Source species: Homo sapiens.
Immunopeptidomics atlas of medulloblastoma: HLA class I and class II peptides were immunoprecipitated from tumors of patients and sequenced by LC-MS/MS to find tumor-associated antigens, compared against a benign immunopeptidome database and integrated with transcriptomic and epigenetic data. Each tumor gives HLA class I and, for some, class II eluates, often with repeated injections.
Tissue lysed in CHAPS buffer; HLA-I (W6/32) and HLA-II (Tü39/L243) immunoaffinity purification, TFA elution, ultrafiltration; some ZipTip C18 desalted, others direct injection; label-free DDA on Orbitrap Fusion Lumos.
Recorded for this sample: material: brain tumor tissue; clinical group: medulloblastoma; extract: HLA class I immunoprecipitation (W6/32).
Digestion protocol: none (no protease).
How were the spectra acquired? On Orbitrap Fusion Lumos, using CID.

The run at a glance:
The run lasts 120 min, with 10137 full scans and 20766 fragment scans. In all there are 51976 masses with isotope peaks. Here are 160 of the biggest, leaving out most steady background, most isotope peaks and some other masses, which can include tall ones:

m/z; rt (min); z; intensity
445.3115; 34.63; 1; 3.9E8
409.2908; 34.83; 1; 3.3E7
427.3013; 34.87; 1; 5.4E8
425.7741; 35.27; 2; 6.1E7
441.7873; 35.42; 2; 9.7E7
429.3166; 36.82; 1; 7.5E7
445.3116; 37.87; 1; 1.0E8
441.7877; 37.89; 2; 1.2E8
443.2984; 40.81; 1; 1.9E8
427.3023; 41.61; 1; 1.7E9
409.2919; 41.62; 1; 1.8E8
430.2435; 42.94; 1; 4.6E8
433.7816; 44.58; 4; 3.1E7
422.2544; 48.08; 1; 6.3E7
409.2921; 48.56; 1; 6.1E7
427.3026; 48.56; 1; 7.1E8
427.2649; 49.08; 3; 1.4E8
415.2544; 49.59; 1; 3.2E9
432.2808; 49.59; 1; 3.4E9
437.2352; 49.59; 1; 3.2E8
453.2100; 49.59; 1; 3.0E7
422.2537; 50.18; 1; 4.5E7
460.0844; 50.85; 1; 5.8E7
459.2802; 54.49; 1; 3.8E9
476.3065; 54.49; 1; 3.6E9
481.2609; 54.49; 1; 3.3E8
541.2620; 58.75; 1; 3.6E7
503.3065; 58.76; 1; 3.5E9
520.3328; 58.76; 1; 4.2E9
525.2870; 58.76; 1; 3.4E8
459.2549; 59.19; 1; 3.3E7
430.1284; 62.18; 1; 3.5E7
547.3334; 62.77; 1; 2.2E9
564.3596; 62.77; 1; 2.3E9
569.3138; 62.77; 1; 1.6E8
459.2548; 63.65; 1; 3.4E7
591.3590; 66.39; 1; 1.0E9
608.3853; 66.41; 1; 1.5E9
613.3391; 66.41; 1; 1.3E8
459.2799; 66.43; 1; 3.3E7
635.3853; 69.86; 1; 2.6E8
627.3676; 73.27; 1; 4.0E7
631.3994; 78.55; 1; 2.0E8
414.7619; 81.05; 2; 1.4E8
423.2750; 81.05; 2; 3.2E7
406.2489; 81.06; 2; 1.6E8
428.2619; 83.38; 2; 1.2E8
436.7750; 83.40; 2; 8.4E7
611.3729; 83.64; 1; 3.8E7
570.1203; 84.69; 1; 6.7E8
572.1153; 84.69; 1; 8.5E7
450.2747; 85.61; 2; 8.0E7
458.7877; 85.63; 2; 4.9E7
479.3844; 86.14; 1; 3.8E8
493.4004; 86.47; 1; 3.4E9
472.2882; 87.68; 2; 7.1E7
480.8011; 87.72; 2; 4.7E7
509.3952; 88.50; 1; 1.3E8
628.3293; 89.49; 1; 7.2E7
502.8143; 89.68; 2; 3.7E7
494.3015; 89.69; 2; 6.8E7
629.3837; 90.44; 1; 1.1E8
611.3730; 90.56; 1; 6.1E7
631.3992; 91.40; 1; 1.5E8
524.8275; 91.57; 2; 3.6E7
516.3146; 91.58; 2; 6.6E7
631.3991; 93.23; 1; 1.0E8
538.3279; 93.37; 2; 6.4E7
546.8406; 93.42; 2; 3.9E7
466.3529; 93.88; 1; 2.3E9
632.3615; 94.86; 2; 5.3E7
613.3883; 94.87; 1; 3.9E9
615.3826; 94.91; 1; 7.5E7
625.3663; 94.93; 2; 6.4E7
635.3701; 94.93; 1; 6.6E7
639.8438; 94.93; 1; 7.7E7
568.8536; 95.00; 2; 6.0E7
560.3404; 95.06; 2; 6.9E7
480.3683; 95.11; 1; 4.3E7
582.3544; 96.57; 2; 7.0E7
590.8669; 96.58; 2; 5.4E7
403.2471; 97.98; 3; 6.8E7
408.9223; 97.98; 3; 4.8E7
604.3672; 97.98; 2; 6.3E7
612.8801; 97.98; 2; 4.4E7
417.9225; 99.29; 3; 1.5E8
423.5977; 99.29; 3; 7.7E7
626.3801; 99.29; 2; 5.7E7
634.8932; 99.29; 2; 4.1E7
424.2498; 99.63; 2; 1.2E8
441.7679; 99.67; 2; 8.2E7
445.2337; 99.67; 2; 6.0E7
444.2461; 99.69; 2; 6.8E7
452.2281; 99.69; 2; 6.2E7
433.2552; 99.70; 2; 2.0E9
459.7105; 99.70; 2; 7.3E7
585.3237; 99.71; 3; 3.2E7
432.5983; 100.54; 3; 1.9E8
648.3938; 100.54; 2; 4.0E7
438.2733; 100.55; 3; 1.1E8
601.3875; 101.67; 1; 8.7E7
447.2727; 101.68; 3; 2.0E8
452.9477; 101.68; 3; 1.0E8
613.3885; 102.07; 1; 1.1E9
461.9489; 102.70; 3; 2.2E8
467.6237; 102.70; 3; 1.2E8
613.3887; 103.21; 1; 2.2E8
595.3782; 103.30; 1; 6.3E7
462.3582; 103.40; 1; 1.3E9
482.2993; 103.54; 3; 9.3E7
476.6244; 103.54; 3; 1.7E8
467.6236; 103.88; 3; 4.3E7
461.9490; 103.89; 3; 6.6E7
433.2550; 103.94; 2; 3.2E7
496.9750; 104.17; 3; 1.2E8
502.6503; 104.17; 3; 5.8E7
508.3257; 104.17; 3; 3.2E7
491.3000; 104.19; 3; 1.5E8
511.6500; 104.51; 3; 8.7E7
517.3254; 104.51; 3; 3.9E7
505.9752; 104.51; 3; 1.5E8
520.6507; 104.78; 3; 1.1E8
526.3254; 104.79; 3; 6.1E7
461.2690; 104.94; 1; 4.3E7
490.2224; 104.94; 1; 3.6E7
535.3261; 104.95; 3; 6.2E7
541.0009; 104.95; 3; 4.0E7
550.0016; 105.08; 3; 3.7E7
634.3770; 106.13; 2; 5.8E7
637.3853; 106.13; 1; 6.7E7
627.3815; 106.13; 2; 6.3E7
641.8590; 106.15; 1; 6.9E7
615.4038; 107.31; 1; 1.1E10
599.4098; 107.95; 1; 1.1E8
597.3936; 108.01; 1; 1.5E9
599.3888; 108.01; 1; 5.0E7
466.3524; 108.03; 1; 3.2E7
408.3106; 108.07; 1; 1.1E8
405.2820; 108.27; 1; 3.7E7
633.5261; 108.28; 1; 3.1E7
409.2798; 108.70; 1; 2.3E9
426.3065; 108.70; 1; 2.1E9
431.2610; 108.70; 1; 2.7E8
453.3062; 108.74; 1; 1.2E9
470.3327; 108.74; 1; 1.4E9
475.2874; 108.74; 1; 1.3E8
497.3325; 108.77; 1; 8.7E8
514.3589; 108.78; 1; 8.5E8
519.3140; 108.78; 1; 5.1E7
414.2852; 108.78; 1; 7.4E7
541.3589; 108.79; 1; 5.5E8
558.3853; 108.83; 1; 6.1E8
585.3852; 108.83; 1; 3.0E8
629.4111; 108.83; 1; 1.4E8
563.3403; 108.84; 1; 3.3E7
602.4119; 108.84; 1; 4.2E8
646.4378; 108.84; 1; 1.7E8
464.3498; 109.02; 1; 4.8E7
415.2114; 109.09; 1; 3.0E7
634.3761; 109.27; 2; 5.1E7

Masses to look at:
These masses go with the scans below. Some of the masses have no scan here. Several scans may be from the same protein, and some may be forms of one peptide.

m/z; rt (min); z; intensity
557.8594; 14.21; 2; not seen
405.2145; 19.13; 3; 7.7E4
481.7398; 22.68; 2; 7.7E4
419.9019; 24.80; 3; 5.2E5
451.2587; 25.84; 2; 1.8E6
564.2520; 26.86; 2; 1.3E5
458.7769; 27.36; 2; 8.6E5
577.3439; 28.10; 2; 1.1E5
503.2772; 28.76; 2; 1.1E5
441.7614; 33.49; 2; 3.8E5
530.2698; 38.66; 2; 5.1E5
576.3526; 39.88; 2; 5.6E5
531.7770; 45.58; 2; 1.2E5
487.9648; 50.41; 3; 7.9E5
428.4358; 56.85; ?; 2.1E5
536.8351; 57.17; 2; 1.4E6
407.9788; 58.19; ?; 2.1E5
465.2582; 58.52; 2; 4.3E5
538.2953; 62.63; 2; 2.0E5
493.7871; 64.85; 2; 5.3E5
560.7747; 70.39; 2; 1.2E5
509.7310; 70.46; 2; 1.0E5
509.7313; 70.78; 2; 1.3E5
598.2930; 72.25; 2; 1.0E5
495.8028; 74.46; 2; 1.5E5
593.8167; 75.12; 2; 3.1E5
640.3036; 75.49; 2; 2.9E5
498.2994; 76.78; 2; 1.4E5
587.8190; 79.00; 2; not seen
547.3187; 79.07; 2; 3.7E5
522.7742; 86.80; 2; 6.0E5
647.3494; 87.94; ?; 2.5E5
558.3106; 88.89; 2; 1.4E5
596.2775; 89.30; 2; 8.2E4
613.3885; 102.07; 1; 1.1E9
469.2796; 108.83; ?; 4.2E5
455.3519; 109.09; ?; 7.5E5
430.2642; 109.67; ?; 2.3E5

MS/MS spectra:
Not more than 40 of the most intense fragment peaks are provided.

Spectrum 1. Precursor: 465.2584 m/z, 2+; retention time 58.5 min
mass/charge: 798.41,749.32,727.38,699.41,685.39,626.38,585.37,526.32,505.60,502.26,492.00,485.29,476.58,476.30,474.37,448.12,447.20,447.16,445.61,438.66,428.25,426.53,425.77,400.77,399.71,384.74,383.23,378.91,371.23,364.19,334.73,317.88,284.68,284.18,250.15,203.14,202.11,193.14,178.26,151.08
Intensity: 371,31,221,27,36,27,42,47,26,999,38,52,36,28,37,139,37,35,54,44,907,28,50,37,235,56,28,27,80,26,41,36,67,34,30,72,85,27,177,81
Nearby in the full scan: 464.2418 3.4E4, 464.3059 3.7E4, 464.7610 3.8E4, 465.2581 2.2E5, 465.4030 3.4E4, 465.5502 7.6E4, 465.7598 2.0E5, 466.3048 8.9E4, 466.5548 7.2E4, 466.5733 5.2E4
Hits:
1. YLQPGPAAL (0.75)
Marked peaks:
- 203.14: y2
- 371.23: y4
- 428.25: y5
- 502.26: b4
- 727.38: b7
- 798.41: b8

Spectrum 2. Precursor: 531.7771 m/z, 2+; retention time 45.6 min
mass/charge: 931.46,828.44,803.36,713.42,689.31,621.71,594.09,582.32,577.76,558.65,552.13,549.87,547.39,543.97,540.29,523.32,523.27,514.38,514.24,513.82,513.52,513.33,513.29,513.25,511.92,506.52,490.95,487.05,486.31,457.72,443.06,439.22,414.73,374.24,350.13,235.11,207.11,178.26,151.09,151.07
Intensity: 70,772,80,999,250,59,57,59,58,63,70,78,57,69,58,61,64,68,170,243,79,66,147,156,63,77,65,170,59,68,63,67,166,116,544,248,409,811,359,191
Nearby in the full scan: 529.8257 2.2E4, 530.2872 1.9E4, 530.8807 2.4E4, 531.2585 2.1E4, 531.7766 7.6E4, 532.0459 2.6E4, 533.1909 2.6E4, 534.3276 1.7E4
Hits:
1. AYDPEINKL (0.95)
2. YADPGAEVKI (0.05)
Marked peaks for the first candidate:
- 207.11: a2
- 235.11: b2
- 350.13: b3
- 374.24: y3
- 414.73: y7²⁺
- 457.72: b8-NH3²⁺
- 523.27: precursor-NH3²⁺
- 689.31: b6
- 713.42: y6
- 803.36: b7
- 828.44: y7
- 931.46: b8

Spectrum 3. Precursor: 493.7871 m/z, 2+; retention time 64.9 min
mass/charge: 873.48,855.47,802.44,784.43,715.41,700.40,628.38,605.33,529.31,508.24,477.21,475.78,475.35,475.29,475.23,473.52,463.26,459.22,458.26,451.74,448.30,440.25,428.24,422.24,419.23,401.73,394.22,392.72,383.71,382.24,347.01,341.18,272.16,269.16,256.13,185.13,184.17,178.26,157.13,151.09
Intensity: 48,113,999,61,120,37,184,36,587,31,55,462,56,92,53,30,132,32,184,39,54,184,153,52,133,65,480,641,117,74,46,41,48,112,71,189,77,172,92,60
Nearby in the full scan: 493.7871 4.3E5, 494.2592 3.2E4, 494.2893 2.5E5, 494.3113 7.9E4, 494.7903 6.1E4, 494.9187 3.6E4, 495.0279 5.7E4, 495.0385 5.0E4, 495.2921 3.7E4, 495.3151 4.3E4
Hits:
1. LASSVFLHI (0.99)
Marked peaks:
- 157.13: a2
- 185.13: b2
- 269.16: y2
- 272.16: b3
- 341.18: b4-H2O
- 382.24: y3
- 392.72: y7-H2O²⁺
- 401.73: y7²⁺
- 419.23: b8-H2O²⁺
- 428.24: b8²⁺
- 440.25: b5-H2O
- 458.26: b5
- 529.31: y4
- 605.33: b6
- 628.38: y5
- 700.40: b7-H2O
- 715.41: y6
- 784.43: y7-H2O
- 802.44: y7
- 855.47: b8
- 873.48: y8

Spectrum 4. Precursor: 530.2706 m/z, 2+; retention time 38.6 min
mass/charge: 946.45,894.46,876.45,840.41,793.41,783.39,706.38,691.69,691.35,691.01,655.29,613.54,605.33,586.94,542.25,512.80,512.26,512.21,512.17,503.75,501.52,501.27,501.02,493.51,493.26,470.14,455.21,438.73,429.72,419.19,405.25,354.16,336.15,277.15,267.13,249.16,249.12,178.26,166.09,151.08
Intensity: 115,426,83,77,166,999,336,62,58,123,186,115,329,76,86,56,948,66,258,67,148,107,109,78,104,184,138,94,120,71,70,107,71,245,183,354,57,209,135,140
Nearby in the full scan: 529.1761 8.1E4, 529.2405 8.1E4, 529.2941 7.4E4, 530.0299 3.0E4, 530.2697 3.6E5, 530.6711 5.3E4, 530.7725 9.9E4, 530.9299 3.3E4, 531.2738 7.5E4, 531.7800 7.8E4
Hits:
1. LYKEATSTF (0.99)
Marked peaks:
- 166.09: y1
- 249.12: y2-H2O
- 249.16: a2
- 267.13: y2
- 277.15: b2
- 336.15: y3-H2O
- 354.16: y3
- 405.25: b3
- 438.73: b8-H2O²⁺
- 455.21: y4
- 605.33: b5
- 655.29: y6
- 706.38: b6
- 783.39: y7
- 793.41: b7
- 876.45: b8-H2O
- 894.46: b8
- 946.45: y8

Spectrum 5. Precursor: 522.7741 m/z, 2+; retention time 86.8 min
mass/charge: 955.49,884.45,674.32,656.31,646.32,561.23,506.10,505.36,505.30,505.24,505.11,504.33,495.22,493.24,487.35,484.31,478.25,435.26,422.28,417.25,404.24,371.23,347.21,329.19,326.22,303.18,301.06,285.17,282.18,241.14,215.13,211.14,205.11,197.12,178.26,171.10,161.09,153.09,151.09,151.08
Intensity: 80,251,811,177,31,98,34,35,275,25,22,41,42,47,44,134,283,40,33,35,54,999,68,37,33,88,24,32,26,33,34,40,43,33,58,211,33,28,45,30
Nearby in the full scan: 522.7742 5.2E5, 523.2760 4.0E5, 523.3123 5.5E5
Hits:
1. YSFYLPIAA (0.99)
Marked peaks:
- 161.09: y2
- 211.14: int. LP
- 282.18: int. PIA
- 371.23: y4
- 484.31: y5
- 561.23: b4
- 646.32: a5
- 656.31: b5-H2O
- 674.32: b5
- 884.45: b7
- 955.49: b8

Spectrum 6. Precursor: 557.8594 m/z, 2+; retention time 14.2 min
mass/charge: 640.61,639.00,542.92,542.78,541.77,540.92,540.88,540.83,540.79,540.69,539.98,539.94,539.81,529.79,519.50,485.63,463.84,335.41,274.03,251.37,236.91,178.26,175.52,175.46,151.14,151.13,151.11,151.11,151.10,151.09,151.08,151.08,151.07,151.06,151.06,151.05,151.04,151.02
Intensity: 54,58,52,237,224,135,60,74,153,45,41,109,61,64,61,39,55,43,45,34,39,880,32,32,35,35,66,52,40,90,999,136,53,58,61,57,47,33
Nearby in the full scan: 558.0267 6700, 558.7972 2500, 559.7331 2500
Hits: unknown

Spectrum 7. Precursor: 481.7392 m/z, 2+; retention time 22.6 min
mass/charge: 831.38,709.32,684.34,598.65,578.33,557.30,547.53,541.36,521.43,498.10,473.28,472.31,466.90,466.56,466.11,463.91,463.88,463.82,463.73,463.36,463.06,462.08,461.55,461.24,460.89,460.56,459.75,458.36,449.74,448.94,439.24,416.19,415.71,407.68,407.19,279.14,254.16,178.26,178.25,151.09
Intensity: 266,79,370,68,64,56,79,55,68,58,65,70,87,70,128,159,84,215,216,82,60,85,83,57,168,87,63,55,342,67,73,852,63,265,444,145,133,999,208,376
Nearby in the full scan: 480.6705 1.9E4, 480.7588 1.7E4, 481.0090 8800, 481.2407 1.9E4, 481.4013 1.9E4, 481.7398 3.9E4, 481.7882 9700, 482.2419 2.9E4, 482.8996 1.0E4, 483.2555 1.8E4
Hits:
1. RPNGTSAM[+15.9949]L (0.45)
Marked peaks:
- 254.16: b2
- 279.14: y2
- 407.19: b8-H2O²⁺
- 407.68: b8-NH3²⁺
- 416.19: b8²⁺
- 449.74: precursor-CH4SO²⁺
- 684.34: b7
- 709.32: y7
- 831.38: b8

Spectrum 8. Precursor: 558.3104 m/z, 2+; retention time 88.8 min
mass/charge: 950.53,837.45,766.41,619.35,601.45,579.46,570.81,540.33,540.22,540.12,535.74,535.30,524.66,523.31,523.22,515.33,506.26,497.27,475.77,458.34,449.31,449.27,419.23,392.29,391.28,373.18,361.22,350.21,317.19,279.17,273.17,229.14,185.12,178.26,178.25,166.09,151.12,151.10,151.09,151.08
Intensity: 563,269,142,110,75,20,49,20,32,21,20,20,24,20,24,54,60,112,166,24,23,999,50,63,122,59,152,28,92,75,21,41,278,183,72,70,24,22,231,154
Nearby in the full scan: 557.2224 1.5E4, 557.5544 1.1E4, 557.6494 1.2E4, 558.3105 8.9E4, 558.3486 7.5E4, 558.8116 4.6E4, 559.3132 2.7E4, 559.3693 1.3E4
Hits:
1. KYDVLFALF (0.99)
Marked peaks:
- 166.09: y1
- 279.17: y2
- 350.21: y3
- 419.23: b7²⁺
- 475.77: b8²⁺
- 497.27: y4
- 506.26: b4
- 619.35: b5
- 766.41: b6
- 837.45: b7
- 950.53: b8

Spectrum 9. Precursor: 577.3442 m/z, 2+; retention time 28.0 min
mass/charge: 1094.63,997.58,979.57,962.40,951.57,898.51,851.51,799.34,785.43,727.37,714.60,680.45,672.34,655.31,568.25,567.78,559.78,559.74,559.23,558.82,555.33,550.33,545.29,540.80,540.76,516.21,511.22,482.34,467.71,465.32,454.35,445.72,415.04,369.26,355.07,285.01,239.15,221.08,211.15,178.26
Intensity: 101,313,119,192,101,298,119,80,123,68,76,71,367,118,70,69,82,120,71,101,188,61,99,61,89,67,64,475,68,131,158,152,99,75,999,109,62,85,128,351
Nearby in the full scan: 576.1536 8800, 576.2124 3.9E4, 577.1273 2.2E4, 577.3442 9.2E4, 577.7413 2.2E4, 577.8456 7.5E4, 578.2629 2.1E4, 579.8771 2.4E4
Hits:
1. RVLLPTGNQR (0.99)
Marked peaks:
- 239.15: b2-NH3
- 369.26: b3
- 454.35: a4
- 465.32: b4-NH3
- 482.34: b4
- 655.31: y6-NH3
- 672.34: y6
- 680.45: b6
- 785.43: y7
- 851.51: b8
- 898.51: y8
- 951.57: a9
- 979.57: b9
- 997.58: y9

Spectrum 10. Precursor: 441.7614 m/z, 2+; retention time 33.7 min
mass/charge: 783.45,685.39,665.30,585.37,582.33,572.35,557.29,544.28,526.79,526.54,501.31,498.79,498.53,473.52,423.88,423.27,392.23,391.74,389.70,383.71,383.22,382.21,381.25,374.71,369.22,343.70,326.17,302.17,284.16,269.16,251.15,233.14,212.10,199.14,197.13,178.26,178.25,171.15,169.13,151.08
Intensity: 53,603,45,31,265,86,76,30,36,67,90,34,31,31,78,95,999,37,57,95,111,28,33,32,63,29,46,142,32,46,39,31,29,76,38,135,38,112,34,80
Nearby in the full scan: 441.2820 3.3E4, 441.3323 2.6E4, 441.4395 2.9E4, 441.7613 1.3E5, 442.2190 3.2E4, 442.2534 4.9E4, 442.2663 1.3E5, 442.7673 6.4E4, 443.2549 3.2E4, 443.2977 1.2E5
Hits:
1. VPNAGRGLV (0.98)
Marked peaks:
- 169.13: a2
- 197.13: b2
- 343.70: y7²⁺
- 374.71: b8-NH3²⁺
- 382.21: b4
- 383.22: b8²⁺
- 383.71: y8-NH3²⁺
- 392.23: y8²⁺
- 501.31: y5
- 572.35: y6
- 783.45: y8

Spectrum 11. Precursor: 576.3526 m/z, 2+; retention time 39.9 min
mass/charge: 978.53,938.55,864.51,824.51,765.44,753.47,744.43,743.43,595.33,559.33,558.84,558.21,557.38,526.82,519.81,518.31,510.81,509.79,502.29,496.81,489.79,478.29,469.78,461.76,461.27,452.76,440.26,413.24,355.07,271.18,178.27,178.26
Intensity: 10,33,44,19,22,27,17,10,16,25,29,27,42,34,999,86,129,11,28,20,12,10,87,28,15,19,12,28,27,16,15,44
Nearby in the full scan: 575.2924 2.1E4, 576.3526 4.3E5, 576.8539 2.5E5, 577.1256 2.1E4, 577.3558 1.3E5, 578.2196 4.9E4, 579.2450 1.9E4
Hits:
1. VPNAGRGLVRL (0.99)
Marked peaks:
- 271.18: y2-NH3
- 469.78: y9-NH3²⁺
- 478.29: y9²⁺
- 502.29: b10-NH3²⁺
- 510.81: b10²⁺
- 518.31: y10-NH3²⁺
- 526.82: y10²⁺
- 557.38: y5
- 595.33: b6
- 753.47: y7-NH3
- 765.44: b8
- 824.51: y8-NH3
- 864.51: b9
- 938.55: y9-NH3

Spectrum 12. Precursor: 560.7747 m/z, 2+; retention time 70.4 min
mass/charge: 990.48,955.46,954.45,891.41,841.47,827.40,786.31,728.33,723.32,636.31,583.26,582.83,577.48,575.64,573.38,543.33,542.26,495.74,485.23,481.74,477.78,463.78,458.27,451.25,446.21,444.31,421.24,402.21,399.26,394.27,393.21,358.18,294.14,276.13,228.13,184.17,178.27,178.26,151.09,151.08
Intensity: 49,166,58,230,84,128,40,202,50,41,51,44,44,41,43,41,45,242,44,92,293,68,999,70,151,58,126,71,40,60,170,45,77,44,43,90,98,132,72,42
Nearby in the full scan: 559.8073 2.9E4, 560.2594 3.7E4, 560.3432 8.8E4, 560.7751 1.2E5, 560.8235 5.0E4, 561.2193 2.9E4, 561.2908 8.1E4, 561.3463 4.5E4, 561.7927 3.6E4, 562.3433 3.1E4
Hits:
1. TQPGTGWVQF (0.99)
Marked peaks:
- 276.13: y2-H2O
- 294.14: y2
- 393.21: y3
- 485.23: b5
- 542.26: b6
- 636.31: y5
- 728.33: b7
- 827.40: b8
- 955.46: b9

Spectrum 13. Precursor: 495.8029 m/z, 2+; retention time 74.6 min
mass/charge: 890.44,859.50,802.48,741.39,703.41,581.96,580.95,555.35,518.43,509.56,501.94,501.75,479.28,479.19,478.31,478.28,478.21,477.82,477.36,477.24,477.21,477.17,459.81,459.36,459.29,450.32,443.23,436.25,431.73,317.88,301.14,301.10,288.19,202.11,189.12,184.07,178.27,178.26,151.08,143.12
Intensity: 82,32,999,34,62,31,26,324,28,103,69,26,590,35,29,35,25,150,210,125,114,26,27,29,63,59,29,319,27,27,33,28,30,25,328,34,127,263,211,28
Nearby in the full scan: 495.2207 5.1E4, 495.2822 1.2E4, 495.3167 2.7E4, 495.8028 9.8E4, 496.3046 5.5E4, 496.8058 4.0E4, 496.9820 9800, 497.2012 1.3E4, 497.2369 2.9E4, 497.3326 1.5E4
Hits:
1. APAPVGPLVGL (0.90)
Marked peaks:
- 189.12: y2
- 288.19: y3
- 436.25: b5
- 555.35: y6
- 703.41: b8
- 802.48: b9
- 859.50: b10

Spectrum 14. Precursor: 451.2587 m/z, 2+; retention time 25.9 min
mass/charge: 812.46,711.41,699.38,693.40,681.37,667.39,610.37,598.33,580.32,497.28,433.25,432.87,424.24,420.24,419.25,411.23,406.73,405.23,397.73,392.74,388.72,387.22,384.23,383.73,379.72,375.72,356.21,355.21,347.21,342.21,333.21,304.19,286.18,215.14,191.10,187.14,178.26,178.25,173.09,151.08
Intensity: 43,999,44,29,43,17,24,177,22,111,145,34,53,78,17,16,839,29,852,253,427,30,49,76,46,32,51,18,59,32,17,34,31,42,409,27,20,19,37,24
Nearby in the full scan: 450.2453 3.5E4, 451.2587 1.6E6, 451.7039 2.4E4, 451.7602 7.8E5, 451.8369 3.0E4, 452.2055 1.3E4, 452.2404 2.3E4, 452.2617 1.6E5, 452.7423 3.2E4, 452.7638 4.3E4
Hits:
1. TPRAATITA (0.99)
Marked peaks:
- 173.09: y2-H2O
- 187.14: int. TI-CO
- 191.10: y2
- 215.14: int. TI
- 286.18: y3-H2O
- 304.19: y3
- 347.21: b7-H2O²⁺
- 355.21: b3
- 356.21: b7²⁺
- 387.22: y4-H2O
- 397.73: b8-H2O²⁺
- 405.23: y4
- 406.73: b8²⁺
- 497.28: b5
- 580.32: b6-H2O
- 598.33: b6
- 610.37: int. PRAATI
- 693.40: b7-H2O
- 711.41: b7
- 812.46: b8

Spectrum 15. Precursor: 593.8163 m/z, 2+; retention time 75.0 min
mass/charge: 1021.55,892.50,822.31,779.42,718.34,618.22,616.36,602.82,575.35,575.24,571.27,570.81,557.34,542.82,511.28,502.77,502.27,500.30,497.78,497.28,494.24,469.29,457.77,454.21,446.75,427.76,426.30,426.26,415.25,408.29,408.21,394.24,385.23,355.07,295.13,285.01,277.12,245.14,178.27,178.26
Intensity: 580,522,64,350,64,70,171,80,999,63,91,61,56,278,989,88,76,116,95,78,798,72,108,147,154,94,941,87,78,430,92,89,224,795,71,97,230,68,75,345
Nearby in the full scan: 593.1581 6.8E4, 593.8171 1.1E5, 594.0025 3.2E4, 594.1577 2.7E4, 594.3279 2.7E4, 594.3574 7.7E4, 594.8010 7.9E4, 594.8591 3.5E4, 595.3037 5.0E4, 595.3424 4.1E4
Hits:
1. RAIQFYLEF (0.99)
Marked peaks:
- 277.12: y2-H2O
- 295.13: y2
- 408.21: y3
- 446.75: b7²⁺
- 469.29: b4
- 502.27: b8-H2O²⁺
- 502.77: b8-NH3²⁺
- 511.28: b8²⁺
- 616.36: b5
- 718.34: y5
- 779.42: b6
- 892.50: b7
- 1021.55: b8

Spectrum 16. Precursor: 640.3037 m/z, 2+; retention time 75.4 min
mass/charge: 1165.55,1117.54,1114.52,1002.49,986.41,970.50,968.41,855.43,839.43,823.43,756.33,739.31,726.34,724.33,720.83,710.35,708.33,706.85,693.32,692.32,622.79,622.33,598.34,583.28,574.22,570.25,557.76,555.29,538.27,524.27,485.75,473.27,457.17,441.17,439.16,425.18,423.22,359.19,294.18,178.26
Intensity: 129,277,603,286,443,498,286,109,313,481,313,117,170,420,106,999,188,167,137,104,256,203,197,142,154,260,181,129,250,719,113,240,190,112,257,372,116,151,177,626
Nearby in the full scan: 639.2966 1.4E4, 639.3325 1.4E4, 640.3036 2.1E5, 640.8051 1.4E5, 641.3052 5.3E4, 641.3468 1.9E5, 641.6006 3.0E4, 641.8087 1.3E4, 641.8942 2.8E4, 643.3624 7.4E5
Hits:
1. ESSHGVIM[+15.9949]EKF (0.95)
Marked peaks:
- 294.18: y2
- 423.22: y3
- 441.17: b4
- 557.76: b10²⁺
- 570.25: y4
- 710.35: b7
- 839.43: y7
- 968.41: b9-H2O
- 986.41: b9
- 1114.52: b10

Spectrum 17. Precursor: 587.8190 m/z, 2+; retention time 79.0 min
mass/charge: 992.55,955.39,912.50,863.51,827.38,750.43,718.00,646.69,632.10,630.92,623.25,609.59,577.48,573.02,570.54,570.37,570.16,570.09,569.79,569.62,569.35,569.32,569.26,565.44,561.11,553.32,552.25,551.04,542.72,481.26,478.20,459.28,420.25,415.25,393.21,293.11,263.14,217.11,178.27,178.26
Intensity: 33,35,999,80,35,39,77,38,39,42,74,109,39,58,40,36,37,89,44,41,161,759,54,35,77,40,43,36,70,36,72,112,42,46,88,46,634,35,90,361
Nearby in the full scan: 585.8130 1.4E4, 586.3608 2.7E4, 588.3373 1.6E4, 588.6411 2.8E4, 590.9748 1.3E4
Hits: unassigned

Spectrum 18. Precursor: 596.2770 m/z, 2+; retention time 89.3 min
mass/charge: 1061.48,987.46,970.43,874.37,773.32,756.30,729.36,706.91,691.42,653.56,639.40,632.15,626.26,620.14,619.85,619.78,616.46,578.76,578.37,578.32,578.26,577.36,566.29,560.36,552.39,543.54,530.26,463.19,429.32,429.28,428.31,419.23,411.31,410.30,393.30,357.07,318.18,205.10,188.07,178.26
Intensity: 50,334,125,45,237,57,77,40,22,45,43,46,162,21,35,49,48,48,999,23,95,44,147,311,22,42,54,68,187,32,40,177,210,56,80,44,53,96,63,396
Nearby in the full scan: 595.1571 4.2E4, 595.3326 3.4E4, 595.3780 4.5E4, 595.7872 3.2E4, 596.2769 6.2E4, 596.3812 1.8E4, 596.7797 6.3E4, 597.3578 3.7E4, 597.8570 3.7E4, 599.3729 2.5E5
Hits:
1. NYGQYFTLW (0.99)
Marked peaks:
- 205.10: y1
- 318.18: y2
- 419.23: y3
- 463.19: b4
- 566.29: y4
- 626.26: b5
- 729.36: y5
- 756.30: b6-NH3
- 773.32: b6
- 874.37: b7
- 970.43: b8-NH3
- 987.46: b8

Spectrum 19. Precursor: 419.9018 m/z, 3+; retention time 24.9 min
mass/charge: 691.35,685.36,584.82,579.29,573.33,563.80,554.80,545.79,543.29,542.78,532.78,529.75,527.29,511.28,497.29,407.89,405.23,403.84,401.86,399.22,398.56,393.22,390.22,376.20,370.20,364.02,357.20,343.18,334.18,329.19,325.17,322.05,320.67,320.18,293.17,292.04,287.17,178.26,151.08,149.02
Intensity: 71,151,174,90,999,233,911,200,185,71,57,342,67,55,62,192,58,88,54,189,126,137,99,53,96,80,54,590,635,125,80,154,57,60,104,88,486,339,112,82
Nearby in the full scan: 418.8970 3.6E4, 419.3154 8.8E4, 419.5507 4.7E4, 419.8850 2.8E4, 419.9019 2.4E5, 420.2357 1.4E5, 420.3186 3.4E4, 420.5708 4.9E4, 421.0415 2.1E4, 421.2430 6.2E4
Hits:
1. APRTTGTPRTSL (0.90)
Marked peaks:
- 287.17: y5²⁺
- 320.18: y3
- 334.18: b7-H2O²⁺
- 343.18: b7²⁺
- 357.20: y7-H2O²⁺
- 511.28: b10-H2O²⁺
- 527.29: b5
- 554.80: b11-H2O²⁺
- 563.80: b11²⁺
- 573.33: y5
- 584.82: y11-H2O²⁺
- 685.36: b7

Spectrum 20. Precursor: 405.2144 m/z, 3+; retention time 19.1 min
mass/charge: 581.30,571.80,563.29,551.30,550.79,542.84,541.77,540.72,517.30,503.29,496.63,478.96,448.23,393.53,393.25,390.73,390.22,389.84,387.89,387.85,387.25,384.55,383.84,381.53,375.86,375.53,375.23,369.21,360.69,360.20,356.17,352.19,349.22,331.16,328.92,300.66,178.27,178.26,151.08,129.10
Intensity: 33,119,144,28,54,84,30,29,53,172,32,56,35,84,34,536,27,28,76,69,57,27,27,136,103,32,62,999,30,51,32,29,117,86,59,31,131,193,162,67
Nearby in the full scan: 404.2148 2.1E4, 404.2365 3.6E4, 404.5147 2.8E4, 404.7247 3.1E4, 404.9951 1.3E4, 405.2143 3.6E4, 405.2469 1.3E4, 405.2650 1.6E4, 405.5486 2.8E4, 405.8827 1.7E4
Hits:
1. APREEQQRSL (0.90)
Marked peaks:
- 151.08: b2-H2O
- 356.17: b6²⁺
- 375.23: y3
- 381.53: y9³⁺
- 503.29: y4
- 541.77: b9²⁺
- 563.29: y9-NH3²⁺
- 571.80: y9²⁺

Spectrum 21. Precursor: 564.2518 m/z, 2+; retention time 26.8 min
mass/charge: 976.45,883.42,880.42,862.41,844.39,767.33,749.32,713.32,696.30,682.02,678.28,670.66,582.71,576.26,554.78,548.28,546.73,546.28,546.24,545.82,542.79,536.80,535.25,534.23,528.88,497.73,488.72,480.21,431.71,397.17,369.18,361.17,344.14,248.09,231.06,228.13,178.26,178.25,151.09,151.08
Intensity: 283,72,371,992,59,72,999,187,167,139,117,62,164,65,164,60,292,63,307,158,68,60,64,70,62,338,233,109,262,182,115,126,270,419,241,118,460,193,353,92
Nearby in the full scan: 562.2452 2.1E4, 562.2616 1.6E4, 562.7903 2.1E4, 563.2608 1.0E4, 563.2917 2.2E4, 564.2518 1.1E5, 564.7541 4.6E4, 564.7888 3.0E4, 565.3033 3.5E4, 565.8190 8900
Hits:
1. EDAVHSGALND (0.99)
Marked peaks:
- 228.13: int. LN
- 231.06: y2-NH3
- 248.09: y2
- 344.14: y3-NH3
- 361.17: y3
- 397.17: b4-H2O
- 431.71: b9-H2O²⁺
- 488.72: b10-H2O²⁺
- 497.73: b10²⁺
- 534.23: b5-H2O
- 576.26: y6
- 678.28: b7-H2O
- 696.30: b7
- 713.32: y7
- 749.32: b8-H2O
- 767.33: b8
- 862.41: b9-H2O
- 880.42: b9
- 883.42: y9
- 976.45: b10-H2O

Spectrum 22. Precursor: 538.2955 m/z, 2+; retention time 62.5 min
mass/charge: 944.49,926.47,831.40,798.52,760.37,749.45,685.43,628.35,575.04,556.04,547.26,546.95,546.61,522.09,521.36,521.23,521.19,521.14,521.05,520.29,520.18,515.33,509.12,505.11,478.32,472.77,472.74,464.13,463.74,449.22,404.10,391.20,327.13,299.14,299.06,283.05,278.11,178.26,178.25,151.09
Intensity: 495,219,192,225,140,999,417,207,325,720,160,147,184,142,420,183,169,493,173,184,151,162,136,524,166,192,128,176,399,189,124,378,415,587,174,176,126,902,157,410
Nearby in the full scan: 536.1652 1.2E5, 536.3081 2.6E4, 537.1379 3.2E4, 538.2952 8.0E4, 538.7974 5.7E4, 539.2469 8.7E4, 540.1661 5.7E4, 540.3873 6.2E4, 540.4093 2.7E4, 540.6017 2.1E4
Hits:
1. YYTKGFALL (0.99)
Marked peaks:
- 299.14: a2
- 327.13: b2
- 463.74: b8-H2O²⁺
- 472.74: b8²⁺
- 749.45: y7
- 760.37: b6
- 831.40: b7
- 926.47: b8-H2O
- 944.49: b8
Likely co-fragmented peptide: NYIGLINRI/2 at m/z 538.32, with b2 278.11, b3 391.20, y4 515.33, y6 685.43, y7 798.52

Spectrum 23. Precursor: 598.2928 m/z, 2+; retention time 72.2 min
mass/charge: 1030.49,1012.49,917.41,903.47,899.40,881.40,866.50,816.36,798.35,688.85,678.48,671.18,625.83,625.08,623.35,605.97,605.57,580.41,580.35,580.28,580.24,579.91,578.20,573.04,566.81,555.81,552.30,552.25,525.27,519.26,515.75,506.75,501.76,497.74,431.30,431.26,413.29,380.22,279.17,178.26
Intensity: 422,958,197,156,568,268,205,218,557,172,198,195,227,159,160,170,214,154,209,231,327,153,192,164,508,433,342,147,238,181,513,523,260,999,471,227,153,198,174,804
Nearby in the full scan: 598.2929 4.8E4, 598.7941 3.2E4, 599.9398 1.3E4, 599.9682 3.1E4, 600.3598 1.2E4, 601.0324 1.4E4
Hits:
1. EYYRGFTLF (0.99)
Marked peaks:
- 279.17: y2
- 380.22: y3
- 506.75: b8-H2O²⁺
- 515.75: b8²⁺
- 798.35: b6-H2O
- 816.36: b6
- 899.40: b7-H2O
- 903.47: y7
- 917.41: b7
- 1012.49: b8-H2O
- 1030.49: b8

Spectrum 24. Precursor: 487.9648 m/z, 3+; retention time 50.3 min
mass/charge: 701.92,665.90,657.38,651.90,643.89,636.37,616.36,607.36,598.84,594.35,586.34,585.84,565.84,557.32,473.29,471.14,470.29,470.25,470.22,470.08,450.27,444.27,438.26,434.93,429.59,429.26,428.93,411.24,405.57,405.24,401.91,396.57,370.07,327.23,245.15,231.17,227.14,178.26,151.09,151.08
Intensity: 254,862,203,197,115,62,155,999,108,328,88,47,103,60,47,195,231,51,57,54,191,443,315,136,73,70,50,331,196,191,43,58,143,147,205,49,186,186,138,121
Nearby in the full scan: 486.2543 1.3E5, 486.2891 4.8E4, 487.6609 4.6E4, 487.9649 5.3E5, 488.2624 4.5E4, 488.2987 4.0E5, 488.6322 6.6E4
Hits:
1. RPRPRPLWATVL (0.90)
Marked peaks:
- 231.17: y2
- 557.32: b9-NH3²⁺
- 565.84: b9²⁺
- 607.36: b10-H2O²⁺
- 616.36: b10²⁺
- 657.38: b11-NH3²⁺
- 665.90: b11²⁺

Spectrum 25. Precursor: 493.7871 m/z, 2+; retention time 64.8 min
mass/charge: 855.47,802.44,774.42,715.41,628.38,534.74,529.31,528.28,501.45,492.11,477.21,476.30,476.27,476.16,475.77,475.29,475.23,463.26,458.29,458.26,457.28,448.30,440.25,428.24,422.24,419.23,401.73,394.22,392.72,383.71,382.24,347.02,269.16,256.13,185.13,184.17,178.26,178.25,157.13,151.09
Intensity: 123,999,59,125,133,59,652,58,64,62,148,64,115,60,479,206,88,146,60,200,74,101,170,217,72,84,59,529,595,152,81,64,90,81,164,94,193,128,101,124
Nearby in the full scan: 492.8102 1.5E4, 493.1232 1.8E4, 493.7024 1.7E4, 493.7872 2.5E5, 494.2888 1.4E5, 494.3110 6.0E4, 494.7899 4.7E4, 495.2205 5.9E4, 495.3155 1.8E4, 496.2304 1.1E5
The same precursor as scan 3 and at about the same time. Shared peaks include that scan's b8²⁺, y2, y3, y4, y5, y6, y7 and y7²⁺.
Hits:
1. LASSVFLHI (0.99)
Marked peaks:
- 157.13: a2
- 185.13: b2
- 269.16: y2
- 382.24: y3
- 392.72: y7-H2O²⁺
- 401.73: y7²⁺
- 419.23: b8-H2O²⁺
- 428.24: b8²⁺
- 440.25: b5-H2O
- 458.26: b5
- 529.31: y4
- 628.38: y5
- 715.41: y6
- 802.44: y7
- 855.47: b8

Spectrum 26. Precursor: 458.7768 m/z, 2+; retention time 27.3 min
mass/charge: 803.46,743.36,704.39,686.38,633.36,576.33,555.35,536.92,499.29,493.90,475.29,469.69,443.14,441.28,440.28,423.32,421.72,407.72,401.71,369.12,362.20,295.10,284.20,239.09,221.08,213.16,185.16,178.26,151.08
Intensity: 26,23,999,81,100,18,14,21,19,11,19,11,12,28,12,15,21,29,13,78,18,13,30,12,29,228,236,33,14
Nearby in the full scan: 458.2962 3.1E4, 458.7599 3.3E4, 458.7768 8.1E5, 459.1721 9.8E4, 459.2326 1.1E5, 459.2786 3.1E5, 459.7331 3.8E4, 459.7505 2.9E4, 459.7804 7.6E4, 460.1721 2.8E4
Hits:
1. IVAGTLTNK (0.99)
Marked peaks:
- 185.16: a2
- 213.16: b2
- 284.20: b3
- 362.20: y3
- 475.29: y4
- 555.35: b6
- 576.33: y5
- 633.36: y6
- 686.38: y7-H2O
- 704.39: y7
- 803.46: y8

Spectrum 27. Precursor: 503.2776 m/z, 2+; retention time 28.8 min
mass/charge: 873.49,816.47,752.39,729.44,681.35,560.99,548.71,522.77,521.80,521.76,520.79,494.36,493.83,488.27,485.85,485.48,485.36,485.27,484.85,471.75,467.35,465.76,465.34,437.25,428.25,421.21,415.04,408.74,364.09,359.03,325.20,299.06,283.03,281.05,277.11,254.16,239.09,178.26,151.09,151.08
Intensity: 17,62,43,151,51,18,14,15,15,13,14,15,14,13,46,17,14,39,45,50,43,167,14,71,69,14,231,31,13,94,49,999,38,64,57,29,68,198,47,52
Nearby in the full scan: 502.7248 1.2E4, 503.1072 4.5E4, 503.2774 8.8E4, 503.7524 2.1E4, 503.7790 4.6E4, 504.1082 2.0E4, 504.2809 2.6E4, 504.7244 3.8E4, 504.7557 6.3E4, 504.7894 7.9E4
Hits:
1. RPAPPPISGGG (0.99)
Marked peaks:
- 254.16: b2
- 277.11: y4
- 325.20: b3
- 408.74: b8²⁺
- 428.25: b9-H2O²⁺
- 437.25: b9²⁺
- 465.76: b10²⁺
- 681.35: y8
- 729.44: b7
- 752.39: y9
- 816.47: b8
- 873.49: b9

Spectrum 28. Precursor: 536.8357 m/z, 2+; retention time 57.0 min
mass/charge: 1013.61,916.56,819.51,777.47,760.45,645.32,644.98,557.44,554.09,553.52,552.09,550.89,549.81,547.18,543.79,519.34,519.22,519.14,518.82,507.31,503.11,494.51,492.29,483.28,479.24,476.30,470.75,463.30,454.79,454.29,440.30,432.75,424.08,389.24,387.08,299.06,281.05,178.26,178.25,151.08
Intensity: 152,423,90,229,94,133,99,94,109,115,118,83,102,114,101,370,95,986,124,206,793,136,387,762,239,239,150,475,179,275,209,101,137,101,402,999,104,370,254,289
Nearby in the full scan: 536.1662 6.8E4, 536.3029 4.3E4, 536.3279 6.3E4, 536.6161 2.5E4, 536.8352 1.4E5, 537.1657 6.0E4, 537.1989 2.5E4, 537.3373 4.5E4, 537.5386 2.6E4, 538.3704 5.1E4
Hits:
1. RPRLSAILF (0.99)
Marked peaks:
- 389.24: b7-NH3²⁺
- 454.29: b8²⁺
- 463.30: y4
- 777.47: b7-NH3
- 819.51: y7
- 916.56: y8

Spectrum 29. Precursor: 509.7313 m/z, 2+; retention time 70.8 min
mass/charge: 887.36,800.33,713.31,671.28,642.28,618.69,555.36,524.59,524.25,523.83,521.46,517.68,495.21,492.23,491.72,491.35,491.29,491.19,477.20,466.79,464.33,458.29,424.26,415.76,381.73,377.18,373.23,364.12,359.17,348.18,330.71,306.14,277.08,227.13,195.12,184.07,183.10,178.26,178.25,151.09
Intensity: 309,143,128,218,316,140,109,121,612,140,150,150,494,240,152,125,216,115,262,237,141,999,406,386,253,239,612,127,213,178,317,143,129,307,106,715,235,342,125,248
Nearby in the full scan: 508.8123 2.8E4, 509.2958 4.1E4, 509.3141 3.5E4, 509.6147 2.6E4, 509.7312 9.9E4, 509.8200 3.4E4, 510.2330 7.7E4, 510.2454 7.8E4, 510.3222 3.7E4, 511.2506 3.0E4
Hits:
1. SAFAFM[+15.9949]ESL (0.99)
Marked peaks:
- 306.14: b3
- 348.18: y3
- 359.17: b4-H2O
- 364.12: int. M[+15.9949]ES
- 377.18: b4
- 477.20: y4-H2O
- 495.21: y4
- 524.25: b5
- 642.28: y5
- 671.28: b6
- 713.31: y6
- 800.33: b7
- 887.36: b8

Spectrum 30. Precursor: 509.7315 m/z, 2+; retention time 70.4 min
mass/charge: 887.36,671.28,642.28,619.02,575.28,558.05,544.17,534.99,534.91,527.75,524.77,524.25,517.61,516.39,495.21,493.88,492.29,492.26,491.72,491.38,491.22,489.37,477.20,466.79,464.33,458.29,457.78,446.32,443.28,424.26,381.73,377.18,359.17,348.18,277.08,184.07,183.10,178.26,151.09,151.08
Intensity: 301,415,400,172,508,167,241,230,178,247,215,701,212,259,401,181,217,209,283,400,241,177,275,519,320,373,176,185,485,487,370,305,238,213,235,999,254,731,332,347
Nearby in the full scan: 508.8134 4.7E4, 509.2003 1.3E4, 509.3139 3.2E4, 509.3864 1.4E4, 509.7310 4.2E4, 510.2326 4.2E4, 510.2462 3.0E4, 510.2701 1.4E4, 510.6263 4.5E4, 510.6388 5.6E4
Same precursor as scan 29 and at about the same time. The peaks in common include that scan's b4, b5, b6, b8, y3, y4 and y5.
Hits:
1. SAFAFM[+15.9949]ESL (0.99)
Marked peaks:
- 348.18: y3
- 359.17: b4-H2O
- 377.18: b4
- 477.20: y4-H2O
- 495.21: y4
- 524.25: b5
- 642.28: y5
- 671.28: b6
- 887.36: b8

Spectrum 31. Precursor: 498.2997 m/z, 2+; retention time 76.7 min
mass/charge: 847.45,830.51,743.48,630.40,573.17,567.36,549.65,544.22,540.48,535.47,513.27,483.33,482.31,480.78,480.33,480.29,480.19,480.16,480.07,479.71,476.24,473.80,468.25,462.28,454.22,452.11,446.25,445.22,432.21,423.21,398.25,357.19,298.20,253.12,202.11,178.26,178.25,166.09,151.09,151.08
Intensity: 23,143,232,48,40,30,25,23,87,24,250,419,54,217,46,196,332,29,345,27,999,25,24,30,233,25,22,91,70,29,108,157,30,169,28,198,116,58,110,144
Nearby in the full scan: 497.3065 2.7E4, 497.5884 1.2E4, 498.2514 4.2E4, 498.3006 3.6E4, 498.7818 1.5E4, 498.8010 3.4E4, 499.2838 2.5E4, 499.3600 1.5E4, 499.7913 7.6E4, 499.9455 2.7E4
Hits:
1. KAIGLFISF (0.98)
Marked peaks:
- 166.09: y1
- 253.12: y2
- 483.33: b5
- 513.27: y4
- 630.40: b6
- 743.48: b7
- 830.51: b8

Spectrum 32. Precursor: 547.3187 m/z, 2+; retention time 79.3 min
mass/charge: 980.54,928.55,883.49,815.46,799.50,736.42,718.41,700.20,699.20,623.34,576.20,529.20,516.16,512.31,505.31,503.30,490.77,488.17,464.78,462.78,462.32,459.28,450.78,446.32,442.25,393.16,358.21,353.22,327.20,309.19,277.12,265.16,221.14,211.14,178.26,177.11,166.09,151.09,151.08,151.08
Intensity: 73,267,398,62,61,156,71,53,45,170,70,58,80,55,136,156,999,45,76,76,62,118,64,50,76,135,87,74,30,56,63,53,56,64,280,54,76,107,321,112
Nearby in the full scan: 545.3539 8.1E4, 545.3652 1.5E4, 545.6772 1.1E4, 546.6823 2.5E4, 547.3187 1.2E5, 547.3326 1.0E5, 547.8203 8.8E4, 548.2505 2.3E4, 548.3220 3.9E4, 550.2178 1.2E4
Hits:
1. LPFLKSLEF (0.99)
Marked peaks:
- 166.09: y1
- 211.14: b2
- 277.12: y2-H2O
- 358.21: b3
- 442.25: y7²⁺
- 464.78: b8²⁺
- 490.77: y8²⁺
- 623.34: y5
- 718.41: y6-H2O
- 736.42: y6
- 799.50: b7
- 883.49: y7
- 928.55: b8
- 980.54: y8

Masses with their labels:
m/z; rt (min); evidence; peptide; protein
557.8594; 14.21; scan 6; unlabelled; -
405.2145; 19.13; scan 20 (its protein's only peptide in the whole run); APREEQQRSL; CRACD (rests on one peptide)
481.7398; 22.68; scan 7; RPNGTSAM[+15.9949]L (only a guess); MED27, if the peptide is right
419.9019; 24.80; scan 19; APRTTGTPRTSL; DMTN
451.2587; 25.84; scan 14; TPRAATITA; PRKAR2B
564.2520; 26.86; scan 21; EDAVHSGALND; TCP1
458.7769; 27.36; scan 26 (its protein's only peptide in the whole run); IVAGTLTNK; NDUFS7 (rests on one peptide)
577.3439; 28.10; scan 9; RVLLPTGNQR; SMTN
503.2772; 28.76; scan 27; RPAPPPISGGG; FGB
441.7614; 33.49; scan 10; VPNAGRGLV; APEX1
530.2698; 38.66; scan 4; LYKEATSTF; ITGB3
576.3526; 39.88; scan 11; VPNAGRGLVRL; APEX1
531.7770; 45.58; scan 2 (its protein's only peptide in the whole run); AYDPEINKL; TRIM13 (rests on one peptide)
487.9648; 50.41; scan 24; RPRPRPLWATVL; ITGB3
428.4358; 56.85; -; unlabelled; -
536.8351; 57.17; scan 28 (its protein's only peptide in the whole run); RPRLSAILF; DIAPH3 (rests on one peptide)
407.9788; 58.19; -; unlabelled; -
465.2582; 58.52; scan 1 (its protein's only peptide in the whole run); YLQPGPAAL (uncertain); SHROOM3, if the peptide is right (rests on one peptide)
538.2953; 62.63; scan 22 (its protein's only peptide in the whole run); YYTKGFALL; PLOD2 (rests on one peptide)
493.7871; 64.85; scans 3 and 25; LASSVFLHI; ADCY6
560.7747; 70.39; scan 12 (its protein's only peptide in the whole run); TQPGTGWVQF; NECAP2 (rests on one peptide)
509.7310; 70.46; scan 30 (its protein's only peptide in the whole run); SAFAFM[+15.9949]ESL; DHRS3 (rests on one peptide)
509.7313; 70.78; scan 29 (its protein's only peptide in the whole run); SAFAFM[+15.9949]ESL; DHRS3 (rests on one peptide)
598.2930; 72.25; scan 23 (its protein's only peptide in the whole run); EYYRGFTLF; CLK3 (rests on one peptide)
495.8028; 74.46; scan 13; APAPVGPLVGL; DAB2
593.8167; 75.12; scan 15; RAIQFYLEF; CLTC
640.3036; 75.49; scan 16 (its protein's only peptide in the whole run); ESSHGVIM[+15.9949]EKF; PEG3 (rests on one peptide)
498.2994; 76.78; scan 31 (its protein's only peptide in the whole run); KAIGLFISF; ABCC1 (rests on one peptide)
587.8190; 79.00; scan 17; unlabelled; -
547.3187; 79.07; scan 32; LPFLKSLEF; PRKAR2B
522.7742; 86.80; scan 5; YSFYLPIAA; FDPS
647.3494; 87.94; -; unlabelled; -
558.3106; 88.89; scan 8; KYDVLFALF; RB1
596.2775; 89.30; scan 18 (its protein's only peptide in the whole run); NYGQYFTLW; SC5D (rests on one peptide)
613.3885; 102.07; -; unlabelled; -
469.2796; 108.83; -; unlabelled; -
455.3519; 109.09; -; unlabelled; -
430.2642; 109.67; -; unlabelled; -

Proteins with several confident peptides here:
- Scans 4 and 24: 2 peptides of Integrin beta-3 (ITGB3, P05106). These scans cover residues 4-15 and 772-780 of its 788 residues.
- Scans 10 and 11: 2 peptides of DNA repair nuclease/redox regulator APEX1 (APEX1, P27695). These scans cover residues 172-182 of its 318 residues.
- Scans 14 and 32: 2 peptides of cAMP-dependent protein kinase type II-beta regulatory subunit (PRKAR2B, P31323). These scans cover residues 230-238 and 274-282 of its 418 residues.